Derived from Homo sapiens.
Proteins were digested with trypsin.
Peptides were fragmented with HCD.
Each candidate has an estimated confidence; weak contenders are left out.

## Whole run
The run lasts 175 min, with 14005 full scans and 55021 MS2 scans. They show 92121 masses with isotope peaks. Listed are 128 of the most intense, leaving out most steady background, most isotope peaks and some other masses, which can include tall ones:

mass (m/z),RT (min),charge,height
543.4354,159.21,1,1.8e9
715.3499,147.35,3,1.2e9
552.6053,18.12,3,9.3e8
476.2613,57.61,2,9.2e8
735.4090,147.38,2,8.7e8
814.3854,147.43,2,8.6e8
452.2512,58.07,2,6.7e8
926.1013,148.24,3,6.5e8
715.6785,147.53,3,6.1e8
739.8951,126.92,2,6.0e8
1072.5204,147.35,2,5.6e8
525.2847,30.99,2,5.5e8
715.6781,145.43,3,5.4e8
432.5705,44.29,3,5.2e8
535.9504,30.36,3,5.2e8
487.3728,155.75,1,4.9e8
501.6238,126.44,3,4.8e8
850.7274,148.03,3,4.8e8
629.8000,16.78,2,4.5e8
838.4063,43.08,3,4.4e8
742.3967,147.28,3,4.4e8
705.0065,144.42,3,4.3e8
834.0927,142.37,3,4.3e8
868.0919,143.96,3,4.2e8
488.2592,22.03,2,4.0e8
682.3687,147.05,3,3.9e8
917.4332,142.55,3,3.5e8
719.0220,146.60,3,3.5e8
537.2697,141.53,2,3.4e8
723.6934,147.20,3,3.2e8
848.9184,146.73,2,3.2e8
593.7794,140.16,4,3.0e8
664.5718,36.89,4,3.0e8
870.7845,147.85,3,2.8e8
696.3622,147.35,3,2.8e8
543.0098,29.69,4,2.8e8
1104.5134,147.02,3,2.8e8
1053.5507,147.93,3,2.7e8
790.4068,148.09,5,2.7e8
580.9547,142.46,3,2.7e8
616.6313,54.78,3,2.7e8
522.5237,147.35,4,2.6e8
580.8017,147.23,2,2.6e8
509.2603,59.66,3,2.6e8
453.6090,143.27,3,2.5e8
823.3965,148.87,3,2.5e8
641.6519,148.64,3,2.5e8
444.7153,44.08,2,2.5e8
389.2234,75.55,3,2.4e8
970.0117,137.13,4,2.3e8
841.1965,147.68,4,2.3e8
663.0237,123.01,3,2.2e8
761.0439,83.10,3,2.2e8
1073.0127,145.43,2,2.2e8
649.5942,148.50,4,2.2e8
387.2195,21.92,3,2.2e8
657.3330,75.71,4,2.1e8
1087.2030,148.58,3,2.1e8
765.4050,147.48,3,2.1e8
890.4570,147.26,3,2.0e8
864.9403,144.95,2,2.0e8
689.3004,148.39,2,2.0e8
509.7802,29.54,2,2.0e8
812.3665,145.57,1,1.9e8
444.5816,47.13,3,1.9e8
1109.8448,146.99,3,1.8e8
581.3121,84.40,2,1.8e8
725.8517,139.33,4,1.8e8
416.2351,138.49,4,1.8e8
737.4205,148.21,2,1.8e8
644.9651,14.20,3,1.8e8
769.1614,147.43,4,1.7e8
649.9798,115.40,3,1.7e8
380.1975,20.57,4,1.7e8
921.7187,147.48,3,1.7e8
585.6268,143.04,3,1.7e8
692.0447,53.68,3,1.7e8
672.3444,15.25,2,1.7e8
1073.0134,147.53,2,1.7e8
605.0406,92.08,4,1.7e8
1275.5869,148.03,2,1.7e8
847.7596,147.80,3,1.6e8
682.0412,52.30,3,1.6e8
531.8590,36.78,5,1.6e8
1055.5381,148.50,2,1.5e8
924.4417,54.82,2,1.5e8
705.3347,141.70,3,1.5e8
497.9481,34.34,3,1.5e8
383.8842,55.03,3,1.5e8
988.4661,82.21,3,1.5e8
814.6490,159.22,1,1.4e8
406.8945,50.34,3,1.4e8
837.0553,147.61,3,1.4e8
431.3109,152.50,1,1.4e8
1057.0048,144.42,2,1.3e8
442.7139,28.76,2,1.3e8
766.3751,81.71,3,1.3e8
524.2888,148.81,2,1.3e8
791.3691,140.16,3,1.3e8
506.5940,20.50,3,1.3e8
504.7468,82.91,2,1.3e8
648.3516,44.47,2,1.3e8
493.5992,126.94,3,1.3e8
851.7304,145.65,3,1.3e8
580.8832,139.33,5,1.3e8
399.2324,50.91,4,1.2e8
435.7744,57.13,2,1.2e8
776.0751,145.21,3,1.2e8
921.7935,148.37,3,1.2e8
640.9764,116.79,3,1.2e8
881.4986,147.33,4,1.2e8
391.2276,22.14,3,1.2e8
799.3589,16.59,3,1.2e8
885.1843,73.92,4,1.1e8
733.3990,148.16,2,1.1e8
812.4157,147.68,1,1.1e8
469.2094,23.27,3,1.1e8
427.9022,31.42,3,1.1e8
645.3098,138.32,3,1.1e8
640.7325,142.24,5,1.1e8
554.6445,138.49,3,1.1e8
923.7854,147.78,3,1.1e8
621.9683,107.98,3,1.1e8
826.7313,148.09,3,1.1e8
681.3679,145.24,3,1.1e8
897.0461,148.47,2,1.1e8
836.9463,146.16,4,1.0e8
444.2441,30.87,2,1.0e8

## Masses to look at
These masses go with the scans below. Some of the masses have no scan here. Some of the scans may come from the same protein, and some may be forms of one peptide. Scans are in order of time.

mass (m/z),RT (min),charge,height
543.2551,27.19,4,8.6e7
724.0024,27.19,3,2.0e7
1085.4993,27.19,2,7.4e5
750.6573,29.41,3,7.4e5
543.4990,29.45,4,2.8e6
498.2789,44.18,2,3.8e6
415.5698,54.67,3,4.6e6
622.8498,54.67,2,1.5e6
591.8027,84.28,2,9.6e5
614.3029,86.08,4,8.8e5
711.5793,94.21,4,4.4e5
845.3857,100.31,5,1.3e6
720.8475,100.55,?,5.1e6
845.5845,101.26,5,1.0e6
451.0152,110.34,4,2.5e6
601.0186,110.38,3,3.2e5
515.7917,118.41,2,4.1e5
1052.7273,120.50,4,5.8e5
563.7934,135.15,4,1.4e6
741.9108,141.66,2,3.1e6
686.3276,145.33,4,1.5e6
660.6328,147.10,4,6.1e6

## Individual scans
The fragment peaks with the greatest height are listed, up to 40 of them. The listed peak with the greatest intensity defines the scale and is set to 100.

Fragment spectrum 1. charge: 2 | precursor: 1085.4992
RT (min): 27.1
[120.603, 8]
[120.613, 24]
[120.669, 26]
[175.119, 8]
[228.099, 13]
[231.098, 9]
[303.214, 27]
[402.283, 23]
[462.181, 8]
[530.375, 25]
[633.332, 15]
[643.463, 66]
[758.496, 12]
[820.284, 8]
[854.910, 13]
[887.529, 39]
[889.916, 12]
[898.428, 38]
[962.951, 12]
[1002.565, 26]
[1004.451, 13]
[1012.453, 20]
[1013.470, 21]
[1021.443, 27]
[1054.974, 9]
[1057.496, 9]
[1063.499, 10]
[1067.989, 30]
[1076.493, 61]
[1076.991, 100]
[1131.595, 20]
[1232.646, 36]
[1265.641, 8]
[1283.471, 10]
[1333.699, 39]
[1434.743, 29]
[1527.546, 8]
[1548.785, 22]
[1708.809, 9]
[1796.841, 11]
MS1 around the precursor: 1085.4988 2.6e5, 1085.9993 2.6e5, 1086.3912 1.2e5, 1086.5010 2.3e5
Best match: GSTESC[Carbamidomethyl]NTTTEDEDLKVRK (0.99)
Protein: Isoform 5 of Calcium/calmodulin-dependent protein kinase type II subunit gamma (CAMK2G, Q13555-5)
Fragment matches: 303.214 = y2 | 402.283 = y3 | 530.375 = y4 | 643.463 = y5 | 758.496 = y6 | 887.529 = y7 | 1002.565 = y8 | 1131.595 = y9 | 1232.646 = y10 | 1333.699 = y11 | 1434.743 = y12 | 1548.785 = y13 | 1708.809 = y14 | 854.910 = y14 2+ | 898.428 = y15 2+ | 962.951 = y16 2+ | 1013.470 = y17 2+ | 462.181 = b5 | 1283.471 = b12 | 1527.546 = b14 | 1012.453 = b18 2+ | 889.916 = y15-NH3 2+ | 228.099 = b3-H2O | 820.284 = b8-NH3 | 1076.493 = prec-H2O 2+ | 1076.991 = prec-NH3 2+ | 231.098 = int. TE

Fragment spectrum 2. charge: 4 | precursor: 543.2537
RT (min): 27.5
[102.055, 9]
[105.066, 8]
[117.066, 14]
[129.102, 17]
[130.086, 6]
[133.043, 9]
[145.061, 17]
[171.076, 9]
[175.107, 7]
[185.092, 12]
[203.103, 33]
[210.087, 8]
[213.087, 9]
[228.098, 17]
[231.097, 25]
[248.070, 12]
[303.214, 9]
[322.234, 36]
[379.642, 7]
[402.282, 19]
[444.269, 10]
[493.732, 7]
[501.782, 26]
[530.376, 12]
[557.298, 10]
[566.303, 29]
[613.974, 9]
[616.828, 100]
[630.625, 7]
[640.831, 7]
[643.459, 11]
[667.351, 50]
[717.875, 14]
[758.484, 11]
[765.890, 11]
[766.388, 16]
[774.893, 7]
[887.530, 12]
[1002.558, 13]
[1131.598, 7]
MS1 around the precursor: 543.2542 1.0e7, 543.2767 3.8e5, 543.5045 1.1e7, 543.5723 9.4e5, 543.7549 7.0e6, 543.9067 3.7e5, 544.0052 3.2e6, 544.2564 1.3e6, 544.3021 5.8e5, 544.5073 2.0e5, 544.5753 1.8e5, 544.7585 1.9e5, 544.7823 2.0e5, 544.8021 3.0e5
Same neutral mass as scan 1, at another charge and at about the same time. The peaks in common include scan 1's y2, y3, y4, y5, y6, y7, y8 and y9.
Best match: GSTESC[Carbamidomethyl]NTTTEDEDLKVRK (0.99)
Protein: Isoform 5 of Calcium/calmodulin-dependent protein kinase type II subunit gamma (CAMK2G, Q13555-5)
Fragment matches: 303.214 = y2 | 402.282 = y3 | 530.376 = y4 | 643.459 = y5 | 322.234 = y5 2+ | 758.484 = y6 | 887.530 = y7 | 444.269 = y7 2+ | 1002.558 = y8 | 501.782 = y8 2+ | 1131.598 = y9 | 566.303 = y9 2+ | 616.828 = y10 2+ | 667.351 = y11 2+ | 717.875 = y12 2+ | 774.893 = y13 2+ | 145.061 = b2 | 129.102 = y1-H2O | 130.086 = y1-NH3 | 557.298 = y9-H2O 2+ | 765.890 = y13-H2O 2+ | 766.388 = y13-NH3 2+ | 228.098 = b3-H2O | 117.066 = a2 | 175.107 = int. TT-CO | 185.092 = int. TT-H2O | 203.103 = int. TT | 213.087 = int. TE-H2O | 231.097 = int. TE | 248.070 = int. SC[Carbamidomethyl] | 102.055 = imm E | 133.043 = imm C(cam)

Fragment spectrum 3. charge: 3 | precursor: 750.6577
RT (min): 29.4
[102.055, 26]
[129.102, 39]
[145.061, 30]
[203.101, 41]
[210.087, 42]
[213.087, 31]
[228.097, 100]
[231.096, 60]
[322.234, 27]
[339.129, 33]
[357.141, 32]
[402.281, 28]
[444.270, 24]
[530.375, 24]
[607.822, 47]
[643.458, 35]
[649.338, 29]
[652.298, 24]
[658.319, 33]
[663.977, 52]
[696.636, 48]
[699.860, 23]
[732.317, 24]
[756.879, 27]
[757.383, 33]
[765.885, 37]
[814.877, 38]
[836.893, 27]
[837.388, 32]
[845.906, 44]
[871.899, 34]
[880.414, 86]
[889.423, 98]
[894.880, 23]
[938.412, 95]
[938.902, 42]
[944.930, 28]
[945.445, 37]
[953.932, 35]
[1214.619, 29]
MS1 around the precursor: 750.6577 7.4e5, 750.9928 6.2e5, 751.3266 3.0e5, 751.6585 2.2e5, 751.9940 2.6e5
Relative to scan 2, this peptide measures about 79.97 Da heavier. The peaks in common include scan 2's b2, y3, y4, y5, y5 2+ and y7 2+. Shifted by that mass, divided by the ion's charge: that scan's y13 2+ to 814.877.
Best match: GSTESC[Carbamidomethyl]NTTT[Phospho]EDEDLKVRK (0.90)
Protein: Isoform 5 of Calcium/calmodulin-dependent protein kinase type II subunit gamma (CAMK2G, Q13555-5)
Fragment matches: 402.281 = y3 | 530.375 = y4 | 643.458 = y5 | 322.234 = y5 2+ | 444.270 = y7 2+ | 814.877 = y13 2+ | 894.880 = y14 2+ | 938.412 = y15 2+ | 145.061 = b2 | 129.102 = y1-H2O | 1214.619 = y10-H3PO4 | 607.822 = y10-H3PO4 2+ | 765.885 = y13-H3PO4 2+ | 845.906 = y14-H3PO4 2+ | 889.423 = y15-H3PO4 2+ | 953.932 = y16-H3PO4 2+ | 228.097 = b3-H2O | 357.141 = b4-H2O | 203.101 = int. TT | 213.087 = int. TE-H2O | 231.096 = int. TE | 102.055 = imm E

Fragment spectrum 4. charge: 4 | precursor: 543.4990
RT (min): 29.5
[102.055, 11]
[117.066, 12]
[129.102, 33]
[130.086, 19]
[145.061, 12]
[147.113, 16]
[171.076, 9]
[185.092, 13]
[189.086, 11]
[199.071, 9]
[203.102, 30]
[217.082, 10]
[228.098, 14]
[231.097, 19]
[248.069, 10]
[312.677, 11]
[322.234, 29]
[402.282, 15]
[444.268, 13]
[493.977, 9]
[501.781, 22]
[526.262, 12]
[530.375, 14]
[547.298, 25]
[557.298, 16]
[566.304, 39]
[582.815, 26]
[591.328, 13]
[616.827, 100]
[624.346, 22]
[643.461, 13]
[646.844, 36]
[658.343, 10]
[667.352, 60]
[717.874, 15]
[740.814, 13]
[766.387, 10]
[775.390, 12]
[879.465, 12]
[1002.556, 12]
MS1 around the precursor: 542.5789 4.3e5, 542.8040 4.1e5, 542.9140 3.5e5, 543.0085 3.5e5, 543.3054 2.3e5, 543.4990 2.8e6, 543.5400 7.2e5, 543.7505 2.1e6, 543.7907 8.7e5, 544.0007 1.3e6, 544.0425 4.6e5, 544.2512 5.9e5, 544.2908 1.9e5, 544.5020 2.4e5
Compared with scan 2, this peptide measures about 0.98 Da heavier. The peaks in common include that scan's y5 2+, y7 2+, y8, y8 2+, y9 2+, y10 2+, y11 2+ and y12 2+. Moved by the same mass, divided by the ion's charge: that scan's y13 2+ to 775.390.
Best match: GSTESC[Carbamidomethyl]N[Deamidated]TTTEDEDLKVRK (0.98)
Protein: Isoform 5 of Calcium/calmodulin-dependent protein kinase type II subunit gamma (CAMK2G, Q13555-5)
Fragment matches: 147.113 = y1 | 402.282 = y3 | 530.375 = y4 | 643.461 = y5 | 322.234 = y5 2+ | 444.268 = y7 2+ | 1002.556 = y8 | 501.781 = y8 2+ | 566.304 = y9 2+ | 616.827 = y10 2+ | 667.352 = y11 2+ | 717.874 = y12 2+ | 775.390 = y13 2+ | 145.061 = b2 | 129.102 = y1-H2O | 130.086 = y1-NH3 | 557.298 = y9-H2O 2+ | 658.343 = y11-H2O 2+ | 766.387 = y13-H2O 2+ | 228.098 = b3-H2O | 117.066 = a2 | 171.076 = int. ST-H2O | 185.092 = int. TT-H2O | 189.086 = int. ST | 199.071 = int. ES-H2O | 203.102 = int. TT | 217.082 = int. ES | 231.097 = int. TE | 248.069 = int. SC[Carbamidomethyl] | 102.055 = imm E

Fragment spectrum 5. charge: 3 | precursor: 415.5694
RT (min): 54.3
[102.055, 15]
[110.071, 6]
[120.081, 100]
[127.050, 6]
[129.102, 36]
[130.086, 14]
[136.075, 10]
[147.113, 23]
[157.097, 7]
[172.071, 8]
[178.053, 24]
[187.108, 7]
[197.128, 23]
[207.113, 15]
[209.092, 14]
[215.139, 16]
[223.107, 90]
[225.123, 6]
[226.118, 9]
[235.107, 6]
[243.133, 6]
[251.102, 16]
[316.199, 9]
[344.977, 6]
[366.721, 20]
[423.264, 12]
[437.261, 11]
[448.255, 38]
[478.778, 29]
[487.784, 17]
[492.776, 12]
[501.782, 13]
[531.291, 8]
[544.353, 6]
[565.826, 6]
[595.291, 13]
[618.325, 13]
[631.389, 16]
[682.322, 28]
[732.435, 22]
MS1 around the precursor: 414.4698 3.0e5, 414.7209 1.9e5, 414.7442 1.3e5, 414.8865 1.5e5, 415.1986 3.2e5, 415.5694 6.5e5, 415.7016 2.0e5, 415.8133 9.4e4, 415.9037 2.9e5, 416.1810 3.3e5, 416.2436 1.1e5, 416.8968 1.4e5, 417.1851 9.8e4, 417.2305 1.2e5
Best match: NGVELTSLRQK (0.99)
Protein: GRIP1-associated protein 1 (GRIPAP1, Q4V328)
Fragment matches: 147.113 = y1 | 544.353 = y4 | 631.389 = y5 | 316.199 = y5 2+ | 732.435 = y6 | 366.721 = y6 2+ | 423.264 = y7 2+ | 487.784 = y8 2+ | 565.826 = y10 2+ | 172.071 = b2 | 129.102 = y1-H2O | 130.086 = y1-NH3 | 478.778 = y8-H2O 2+ | 102.055 = imm E

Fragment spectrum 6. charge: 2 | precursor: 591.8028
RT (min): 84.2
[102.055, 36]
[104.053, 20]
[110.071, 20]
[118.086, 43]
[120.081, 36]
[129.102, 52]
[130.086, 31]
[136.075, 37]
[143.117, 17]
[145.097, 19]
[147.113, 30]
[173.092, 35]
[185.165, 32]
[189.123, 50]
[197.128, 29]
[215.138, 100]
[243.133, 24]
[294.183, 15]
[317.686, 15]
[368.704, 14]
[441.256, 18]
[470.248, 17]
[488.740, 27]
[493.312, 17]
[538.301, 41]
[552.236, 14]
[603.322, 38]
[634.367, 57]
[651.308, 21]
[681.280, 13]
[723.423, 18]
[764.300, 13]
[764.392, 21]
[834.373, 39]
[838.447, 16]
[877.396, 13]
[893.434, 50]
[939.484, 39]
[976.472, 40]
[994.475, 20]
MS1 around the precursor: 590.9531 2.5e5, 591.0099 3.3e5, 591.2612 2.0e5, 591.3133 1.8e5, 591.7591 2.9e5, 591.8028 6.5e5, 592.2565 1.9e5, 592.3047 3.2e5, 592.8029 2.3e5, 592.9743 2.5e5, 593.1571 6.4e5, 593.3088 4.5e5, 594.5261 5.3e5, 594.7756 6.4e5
Best match: VIGHEDLETAV (0.99)
Protein: Diacylglycerol kinase iota (DGKI, O75912)
Fragment matches: 118.086 = y1 | 189.123 = y2 | 651.308 = b6 | 764.392 = b7 | 893.434 = b8 | 994.475 = b9 | 976.472 = b9-H2O | 488.740 = b9-H2O 2+ | 185.165 = a2 | 102.055 = imm E | 110.071 = imm H

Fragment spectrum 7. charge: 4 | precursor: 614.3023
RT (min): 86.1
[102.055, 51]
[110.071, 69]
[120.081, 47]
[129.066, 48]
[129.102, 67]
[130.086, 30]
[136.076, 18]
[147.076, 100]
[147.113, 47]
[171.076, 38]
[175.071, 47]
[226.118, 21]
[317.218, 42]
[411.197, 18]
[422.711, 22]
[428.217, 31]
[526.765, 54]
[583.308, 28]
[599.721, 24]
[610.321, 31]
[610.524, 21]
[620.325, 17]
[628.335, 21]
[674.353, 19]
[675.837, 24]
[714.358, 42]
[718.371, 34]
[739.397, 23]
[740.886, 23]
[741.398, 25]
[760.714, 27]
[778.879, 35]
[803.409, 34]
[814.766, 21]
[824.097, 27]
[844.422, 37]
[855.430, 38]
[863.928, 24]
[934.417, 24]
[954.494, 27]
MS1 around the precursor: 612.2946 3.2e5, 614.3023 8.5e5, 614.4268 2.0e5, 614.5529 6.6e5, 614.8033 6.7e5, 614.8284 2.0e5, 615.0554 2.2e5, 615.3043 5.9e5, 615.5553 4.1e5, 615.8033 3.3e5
Best match: SSSSVHLM[Oxidation]EPQTTVVHNATDGIK (0.90)
Protein: Isoform 5 of Calcium/calmodulin-dependent protein kinase type II subunit gamma (CAMK2G, Q13555-5)
Fragment matches: 147.113 = y1 | 317.218 = y3 | 718.371 = y7 | 855.430 = y8 | 428.217 = y8 2+ | 954.494 = y9 | 628.335 = y12 2+ | 740.886 = y14 2+ | 760.714 = y21 3+ | 175.071 = b2 | 129.102 = y1-H2O | 130.086 = y1-NH3 | 147.076 = a2 | 411.197 = int. SSVH | 102.055 = imm E | 110.071 = imm H

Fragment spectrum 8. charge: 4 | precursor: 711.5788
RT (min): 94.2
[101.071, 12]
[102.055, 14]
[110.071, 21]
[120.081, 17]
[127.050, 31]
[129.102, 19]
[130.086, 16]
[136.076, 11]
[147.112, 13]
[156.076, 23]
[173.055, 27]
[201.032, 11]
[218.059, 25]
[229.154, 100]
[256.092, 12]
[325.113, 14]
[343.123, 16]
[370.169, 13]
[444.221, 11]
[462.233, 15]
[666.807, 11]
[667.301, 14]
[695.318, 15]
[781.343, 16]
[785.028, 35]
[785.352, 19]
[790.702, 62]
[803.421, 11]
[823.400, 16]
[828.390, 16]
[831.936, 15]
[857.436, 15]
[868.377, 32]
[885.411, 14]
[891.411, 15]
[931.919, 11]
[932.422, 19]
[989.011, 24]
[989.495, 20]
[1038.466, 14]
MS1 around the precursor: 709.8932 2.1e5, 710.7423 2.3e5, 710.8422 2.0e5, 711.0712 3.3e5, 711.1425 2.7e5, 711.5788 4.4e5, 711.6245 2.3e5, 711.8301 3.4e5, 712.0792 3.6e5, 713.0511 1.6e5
Best match: GDSTLPMNRNPLHNEEGLSNNDQYK (0.90)
Protein: Glutamate receptor ionotropic, NMDA 2A (GRIN2A, Q12879)
Fragment matches: 147.112 = y1 | 667.301 = y5 | 781.343 = y6 | 868.377 = y7 | 1038.466 = y9 | 790.702 = y20 3+ | 828.390 = y21 3+ | 173.055 = b2 | 931.919 = b17 2+ | 129.102 = y1-H2O | 130.086 = y1-NH3 | 343.123 = b4-H2O | 101.071 = imm Q | 102.055 = imm E | 110.071 = imm H | 136.076 = imm Y | 932.422 = b17 2+ 13C

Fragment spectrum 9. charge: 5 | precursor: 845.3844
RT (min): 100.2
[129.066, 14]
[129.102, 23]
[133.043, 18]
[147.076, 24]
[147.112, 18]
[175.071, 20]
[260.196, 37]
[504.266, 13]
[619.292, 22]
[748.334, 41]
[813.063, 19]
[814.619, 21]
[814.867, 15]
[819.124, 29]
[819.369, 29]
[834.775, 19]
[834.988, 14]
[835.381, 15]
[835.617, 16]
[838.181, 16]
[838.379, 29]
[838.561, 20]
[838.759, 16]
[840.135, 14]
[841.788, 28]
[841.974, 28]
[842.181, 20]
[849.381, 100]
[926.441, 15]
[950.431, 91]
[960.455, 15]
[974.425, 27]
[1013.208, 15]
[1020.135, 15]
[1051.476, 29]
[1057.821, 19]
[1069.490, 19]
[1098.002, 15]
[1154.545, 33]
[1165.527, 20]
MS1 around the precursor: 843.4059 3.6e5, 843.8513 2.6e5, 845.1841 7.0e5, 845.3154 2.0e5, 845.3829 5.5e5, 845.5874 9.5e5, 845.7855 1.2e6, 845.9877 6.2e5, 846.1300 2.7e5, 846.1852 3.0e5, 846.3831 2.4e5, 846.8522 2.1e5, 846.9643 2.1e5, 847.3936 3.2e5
Best match: SSSSVHLM[Oxidation]EPQTTVVHNATDGIKGSTESC[Carbamidomethyl]NTTTEDEDLK isolated at M+1 (0.85)
Protein: Isoform 5 of Calcium/calmodulin-dependent protein kinase type II subunit gamma (CAMK2G, Q13555-5)
Fragment matches: 147.112 = y1 | 260.196 = y2 | 504.266 = y4 | 619.292 = y5 | 748.334 = y6 | 849.381 = y7 | 950.431 = y8 | 1051.476 = y9 | 1165.527 = y10 | 175.071 = b2 | 974.425 = b9 | 1069.490 = b20 2+ | 1098.002 = b21 2+ | 1154.545 = b22 2+ | 1057.821 = b30 3+ | 129.102 = y1-H2O | 147.076 = a2 | 133.043 = imm C(cam)

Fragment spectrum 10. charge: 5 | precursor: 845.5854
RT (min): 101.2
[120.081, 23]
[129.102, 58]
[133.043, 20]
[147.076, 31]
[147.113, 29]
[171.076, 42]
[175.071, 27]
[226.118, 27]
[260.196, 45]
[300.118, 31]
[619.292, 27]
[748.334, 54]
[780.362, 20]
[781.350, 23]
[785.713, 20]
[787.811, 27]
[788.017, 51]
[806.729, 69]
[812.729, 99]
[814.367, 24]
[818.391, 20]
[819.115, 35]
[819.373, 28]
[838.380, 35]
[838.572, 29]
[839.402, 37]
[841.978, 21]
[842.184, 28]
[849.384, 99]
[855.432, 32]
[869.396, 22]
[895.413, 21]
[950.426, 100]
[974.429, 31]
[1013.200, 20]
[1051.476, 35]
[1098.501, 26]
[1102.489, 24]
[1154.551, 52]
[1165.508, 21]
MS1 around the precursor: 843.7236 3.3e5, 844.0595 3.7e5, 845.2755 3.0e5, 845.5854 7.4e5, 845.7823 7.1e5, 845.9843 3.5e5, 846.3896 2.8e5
Best match: SSSSVHLM[Oxidation]EPQTTVVHNATDGIKGSTESC[Carbamidomethyl]NTTTEDEDLK isolated at M+2 (0.75); else SSSSVHLM[Oxidation]EPQTTVVHN[Deamidated]ATDGIKGSTESC[Carbamidomethyl]NTTTEDEDLK isolated at M+1 (0.10)
Protein: Isoform 5 of Calcium/calmodulin-dependent protein kinase type II subunit gamma (CAMK2G, Q13555-5)
Fragment matches under the best match: 147.113 = y1 | 260.196 = y2 | 619.292 = y5 | 748.334 = y6 | 849.384 = y7 | 950.426 = y8 | 1051.476 = y9 | 175.071 = b2 | 974.429 = b9 | 1154.551 = b22 2+ | 812.729 = b23 3+ | 129.102 = y1-H2O | 147.076 = a2 | 226.118 = int. PQ | 133.043 = imm C(cam)

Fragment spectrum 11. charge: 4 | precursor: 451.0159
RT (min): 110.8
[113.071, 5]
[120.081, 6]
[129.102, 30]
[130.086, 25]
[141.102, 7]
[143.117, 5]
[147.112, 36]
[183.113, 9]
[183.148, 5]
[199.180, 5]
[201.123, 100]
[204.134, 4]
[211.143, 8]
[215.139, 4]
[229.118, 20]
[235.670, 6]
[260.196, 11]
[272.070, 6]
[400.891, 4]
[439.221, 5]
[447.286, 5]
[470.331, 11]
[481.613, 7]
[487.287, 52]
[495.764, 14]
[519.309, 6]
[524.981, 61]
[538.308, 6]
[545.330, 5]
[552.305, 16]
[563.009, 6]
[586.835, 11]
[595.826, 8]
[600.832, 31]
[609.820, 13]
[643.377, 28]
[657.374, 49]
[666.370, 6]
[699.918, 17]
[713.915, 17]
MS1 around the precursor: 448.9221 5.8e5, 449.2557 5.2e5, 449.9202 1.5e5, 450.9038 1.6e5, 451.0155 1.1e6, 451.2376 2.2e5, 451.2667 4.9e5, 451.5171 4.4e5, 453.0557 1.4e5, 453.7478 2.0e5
Best match: DLLPSRDRQHLPLIK (0.90)
Protein: Fibrinogen alpha chain (FGA, P02671)
Fragment matches: 147.112 = y1 | 260.196 = y2 | 470.331 = y4 | 235.670 = y4 2+ | 487.287 = y12 3+ | 524.981 = y13 3+ | 229.118 = b2 | 609.820 = b10 2+ | 129.102 = y1-H2O | 130.086 = y1-NH3 | 201.123 = a2 | 183.148 = int. LP-CO | 211.143 = int. LP

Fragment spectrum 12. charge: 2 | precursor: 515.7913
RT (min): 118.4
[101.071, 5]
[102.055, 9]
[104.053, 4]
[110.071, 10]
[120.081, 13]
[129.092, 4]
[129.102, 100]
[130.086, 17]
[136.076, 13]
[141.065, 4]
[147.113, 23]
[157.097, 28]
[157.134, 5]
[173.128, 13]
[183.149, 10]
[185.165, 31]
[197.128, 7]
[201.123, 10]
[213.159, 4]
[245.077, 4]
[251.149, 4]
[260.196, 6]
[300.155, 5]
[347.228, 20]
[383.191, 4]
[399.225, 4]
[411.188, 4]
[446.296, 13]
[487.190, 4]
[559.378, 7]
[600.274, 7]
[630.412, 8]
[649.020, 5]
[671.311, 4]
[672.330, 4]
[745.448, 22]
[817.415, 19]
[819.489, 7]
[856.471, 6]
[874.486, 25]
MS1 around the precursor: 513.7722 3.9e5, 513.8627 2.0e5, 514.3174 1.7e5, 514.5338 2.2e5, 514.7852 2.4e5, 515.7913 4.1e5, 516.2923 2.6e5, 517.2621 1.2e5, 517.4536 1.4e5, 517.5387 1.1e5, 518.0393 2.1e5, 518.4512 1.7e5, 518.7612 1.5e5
Best match: GVEDALVSLK (0.99)
Protein: Glutamate receptor ionotropic, NMDA 2A (GRIN2A, Q12879)
Fragment matches: 147.113 = y1 | 260.196 = y2 | 347.228 = y3 | 446.296 = y4 | 559.378 = y5 | 630.412 = y6 | 745.448 = y7 | 874.486 = y8 | 157.097 = b2 | 130.086 = y1-NH3 | 856.471 = y8-H2O | 129.102 = a2 | 173.128 = int. SL-CO | 185.165 = int. LV-CO | 201.123 = int. SL | 213.159 = int. LV | 245.077 = int. ED | 300.155 = int. DAL | 399.225 = int. DALV | 102.055 = imm E

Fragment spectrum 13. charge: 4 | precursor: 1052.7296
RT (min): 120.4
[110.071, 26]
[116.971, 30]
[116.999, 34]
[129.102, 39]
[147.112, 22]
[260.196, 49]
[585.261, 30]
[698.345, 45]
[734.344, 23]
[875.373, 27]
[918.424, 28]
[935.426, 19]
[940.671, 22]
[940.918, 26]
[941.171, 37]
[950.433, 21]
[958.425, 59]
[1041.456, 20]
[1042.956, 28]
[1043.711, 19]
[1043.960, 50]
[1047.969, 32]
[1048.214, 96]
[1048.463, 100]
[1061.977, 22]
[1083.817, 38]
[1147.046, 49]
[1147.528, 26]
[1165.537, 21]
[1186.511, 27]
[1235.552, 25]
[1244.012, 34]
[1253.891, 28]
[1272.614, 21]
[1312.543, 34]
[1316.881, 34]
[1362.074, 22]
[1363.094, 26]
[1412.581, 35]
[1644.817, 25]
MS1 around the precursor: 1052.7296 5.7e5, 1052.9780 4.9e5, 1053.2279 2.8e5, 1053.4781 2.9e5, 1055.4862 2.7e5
Best match: SSSSVHLMEPQTTVVHN[Deamidated]ATDGIKGSTESC[Carbamidomethyl]NTTTEDEDLK isolated at M+1 (0.75); else SSSSVHLMEPQ[Deamidated]TTVVHNATDGIKGSTESC[Carbamidomethyl]NTTTEDEDLK isolated at M+1 (0.10)
Protein: Isoform 5 of Calcium/calmodulin-dependent protein kinase type II subunit gamma (CAMK2G, Q13555-5)
Fragment matches under the best match: 147.112 = y1 | 260.196 = y2 | 950.433 = y8 | 1165.537 = y10 | 1412.581 = y12 | 1042.956 = y19 2+ | 1186.511 = y22 2+ | 1244.012 = y23 2+ | 1312.543 = y24 2+ | 875.373 = y24 3+ | 1362.074 = y25 2+ | 1083.817 = y30 3+ | 1253.891 = y34 3+ | 585.261 = b6 | 698.345 = b7 | 958.425 = b9 | 918.424 = b17 2+ | 1061.977 = b20 2+ | 1147.046 = b22 2+ | 129.102 = y1-H2O | 1147.528 = y10-H2O | 734.344 = b14-NH3 2+ | 1047.969 = prec-H2O 4+ | 1048.214 = prec-NH3 4+ | 110.071 = imm H | 1048.463 = prec-NH3 4+ 13C

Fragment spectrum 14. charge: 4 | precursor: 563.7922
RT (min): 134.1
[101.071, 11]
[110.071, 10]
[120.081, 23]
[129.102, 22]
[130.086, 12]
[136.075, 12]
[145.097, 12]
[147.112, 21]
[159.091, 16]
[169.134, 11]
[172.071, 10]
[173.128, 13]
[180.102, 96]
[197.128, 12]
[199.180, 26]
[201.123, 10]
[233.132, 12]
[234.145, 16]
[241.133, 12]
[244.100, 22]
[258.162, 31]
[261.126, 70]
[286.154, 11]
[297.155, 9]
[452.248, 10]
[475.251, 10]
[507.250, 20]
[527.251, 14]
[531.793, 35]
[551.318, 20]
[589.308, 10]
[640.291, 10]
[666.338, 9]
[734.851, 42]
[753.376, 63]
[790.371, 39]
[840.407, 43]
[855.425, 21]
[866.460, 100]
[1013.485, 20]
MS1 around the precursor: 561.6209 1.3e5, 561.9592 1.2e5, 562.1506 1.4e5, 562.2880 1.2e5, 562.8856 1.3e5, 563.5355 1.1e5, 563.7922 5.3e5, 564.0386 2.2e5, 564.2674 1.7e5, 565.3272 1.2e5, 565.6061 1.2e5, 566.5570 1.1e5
Best match: NGGSLLIQGPDHC[Carbamidomethyl]SLLHYAAK isolated at M+1 (0.90)
Protein: Diacylglycerol kinase iota (DGKI, O75912)
Fragment matches: 147.112 = y1 | 145.097 = y3 2+ | 452.248 = y4 | 589.308 = y5 | 734.851 = y13 2+ | 855.425 = y15 2+ | 172.071 = b2 | 129.102 = y1-H2O | 130.086 = y1-NH3 | 201.123 = y2-NH3 | 790.371 = y14-NH3 2+ | 101.071 = imm Q | 110.071 = imm H | 136.075 = imm Y

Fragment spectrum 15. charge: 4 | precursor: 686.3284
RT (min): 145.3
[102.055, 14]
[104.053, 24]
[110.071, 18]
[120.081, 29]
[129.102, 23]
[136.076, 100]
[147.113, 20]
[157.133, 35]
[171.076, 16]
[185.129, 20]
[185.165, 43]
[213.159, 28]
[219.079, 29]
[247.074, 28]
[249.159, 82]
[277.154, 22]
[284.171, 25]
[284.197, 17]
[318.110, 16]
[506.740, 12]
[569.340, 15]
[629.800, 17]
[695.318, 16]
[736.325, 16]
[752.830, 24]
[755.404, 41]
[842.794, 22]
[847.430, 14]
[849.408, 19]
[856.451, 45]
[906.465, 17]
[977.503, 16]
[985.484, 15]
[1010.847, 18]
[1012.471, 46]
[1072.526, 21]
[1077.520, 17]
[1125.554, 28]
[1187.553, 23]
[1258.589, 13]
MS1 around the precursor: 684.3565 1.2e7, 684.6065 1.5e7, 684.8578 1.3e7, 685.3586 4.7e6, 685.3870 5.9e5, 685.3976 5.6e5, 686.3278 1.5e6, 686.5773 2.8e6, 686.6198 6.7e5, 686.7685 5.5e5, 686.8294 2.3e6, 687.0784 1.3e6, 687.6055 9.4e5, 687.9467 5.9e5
Best match: YILDHGPSELLDMADSETGETALHK (0.99)
Protein: Diacylglycerol kinase iota (DGKI, O75912)
Fragment matches: 147.113 = y1 | 284.171 = y2 | 569.340 = y5 | 755.404 = y7 | 856.451 = y8 | 985.484 = y9 | 1072.526 = y10 | 1187.553 = y11 | 1258.589 = y12 | 629.800 = y12 2+ | 695.318 = y13 2+ | 752.830 = y14 2+ | 277.154 = b2 | 1012.471 = b9 | 506.740 = b9 2+ | 1125.554 = b10 | 129.102 = y1-H2O | 249.159 = a2 | 157.133 = int. AL-CO | 185.129 = int. AL | 219.079 = int. DM-CO | 247.074 = int. DM | 318.110 = int. DMA | 102.055 = imm E | 104.053 = imm M | 110.071 = imm H | 136.076 = imm Y

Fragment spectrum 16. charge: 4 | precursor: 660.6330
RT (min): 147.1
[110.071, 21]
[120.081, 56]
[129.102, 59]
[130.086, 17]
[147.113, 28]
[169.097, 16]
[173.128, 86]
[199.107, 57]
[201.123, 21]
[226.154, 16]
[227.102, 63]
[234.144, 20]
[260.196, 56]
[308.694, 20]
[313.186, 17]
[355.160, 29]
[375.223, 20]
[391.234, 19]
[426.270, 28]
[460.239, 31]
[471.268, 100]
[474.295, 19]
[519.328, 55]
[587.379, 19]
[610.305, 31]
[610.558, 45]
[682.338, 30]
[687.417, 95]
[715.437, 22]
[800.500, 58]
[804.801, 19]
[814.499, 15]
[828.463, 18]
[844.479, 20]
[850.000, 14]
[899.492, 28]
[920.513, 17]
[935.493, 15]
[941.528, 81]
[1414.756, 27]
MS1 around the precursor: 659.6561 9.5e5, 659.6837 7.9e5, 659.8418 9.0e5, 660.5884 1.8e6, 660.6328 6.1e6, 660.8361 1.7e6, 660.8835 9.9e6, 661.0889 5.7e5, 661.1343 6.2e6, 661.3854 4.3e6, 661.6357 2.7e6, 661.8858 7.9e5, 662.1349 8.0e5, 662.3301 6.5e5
Best match: KPPPVPALPSKLPTFGAPEQLVDLK (0.99)
Protein: E3 ubiquitin/ISG15 ligase TRIM25 (TRIM25, Q14258)
Fragment matches: 147.113 = y1 | 260.196 = y2 | 375.223 = y3 | 474.295 = y4 | 587.379 = y5 | 715.437 = y6 | 844.479 = y7 | 941.528 = y8 | 471.268 = y8 2+ | 1414.756 = y13 | 828.463 = y15 2+ | 920.513 = y17 2+ | 226.154 = b2 | 519.328 = b5 | 308.694 = b6 2+ | 687.417 = b7 | 800.500 = b8 | 850.000 = b17 2+ | 129.102 = y1-H2O | 130.086 = y1-NH3 | 169.097 = int. PA | 199.107 = int. PT | 227.102 = int. PE | 313.186 = int. PSK | 355.160 = int. PEQ | 391.234 = int. PPPV | 426.270 = int. LPSK | 682.338 = int. PEQLVD | 120.081 = imm F

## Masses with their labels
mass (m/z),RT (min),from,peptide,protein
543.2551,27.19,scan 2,GSTESC[Carbamidomethyl]NTTTEDEDLKVRK,CAMK2G
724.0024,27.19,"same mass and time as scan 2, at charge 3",GSTESC[Carbamidomethyl]NTTTEDEDLKVRK,CAMK2G
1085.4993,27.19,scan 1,GSTESC[Carbamidomethyl]NTTTEDEDLKVRK,CAMK2G
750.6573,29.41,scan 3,GSTESC[Carbamidomethyl]NTTT[Phospho]EDEDLKVRK,CAMK2G
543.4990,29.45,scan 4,GSTESC[Carbamidomethyl]N[Deamidated]TTTEDEDLKVRK,CAMK2G
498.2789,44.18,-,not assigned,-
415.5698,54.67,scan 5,NGVELTSLRQK,GRIPAP1
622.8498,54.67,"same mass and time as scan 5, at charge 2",NGVELTSLRQK,GRIPAP1
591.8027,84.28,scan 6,VIGHEDLETAV,DGKI
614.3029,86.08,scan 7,SSSSVHLM[Oxidation]EPQTTVVHNATDGIK,CAMK2G
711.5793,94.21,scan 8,GDSTLPMNRNPLHNEEGLSNNDQYK,GRIN2A
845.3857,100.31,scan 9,SSSSVHLM[Oxidation]EPQTTVVHNATDGIKGSTESC[Carbamidomethyl]NTTTEDEDLK isolated at M+1,CAMK2G
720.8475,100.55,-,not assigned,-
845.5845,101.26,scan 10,SSSSVHLM[Oxidation]EPQTTVVHNATDGIKGSTESC[Carbamidomethyl]NTTTEDEDLK isolated at M+2 (uncertain),CAMK2G
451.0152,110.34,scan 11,DLLPSRDRQHLPLIK,FGA
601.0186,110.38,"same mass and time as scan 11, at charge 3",DLLPSRDRQHLPLIK,FGA
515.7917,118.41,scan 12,GVEDALVSLK,GRIN2A
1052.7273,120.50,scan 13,SSSSVHLMEPQTTVVHN[Deamidated]ATDGIKGSTESC[Carbamidomethyl]NTTTEDEDLK isolated at M+1 (uncertain),CAMK2G
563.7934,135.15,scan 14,NGGSLLIQGPDHC[Carbamidomethyl]SLLHYAAK isolated at M+1,DGKI
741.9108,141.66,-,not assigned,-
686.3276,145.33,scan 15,YILDHGPSELLDMADSETGETALHK,DGKI
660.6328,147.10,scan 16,KPPPVPALPSKLPTFGAPEQLVDLK,TRIM25

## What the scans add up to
- Scans 1, 2, 3, 4, 7, 9, 10 and 13: 3 peptides of Isoform 5 of Calcium/calmodulin-dependent protein kinase type II subunit gamma (CAMK2G, Q13555-5). These scans cover residues 355-396 of its 527 residues.
- Scans 6, 14 and 15: 3 peptides of Diacylglycerol kinase iota (DGKI, O75912). These scans cover residues 940-960, 969-993 and 1047-1057 of its 1057 residues.
- Scans 8 and 12: 2 peptides of Glutamate receptor ionotropic, NMDA 2A (GRIN2A, Q12879). These scans cover residues 712-721 and 1161-1185 of its 1464 residues.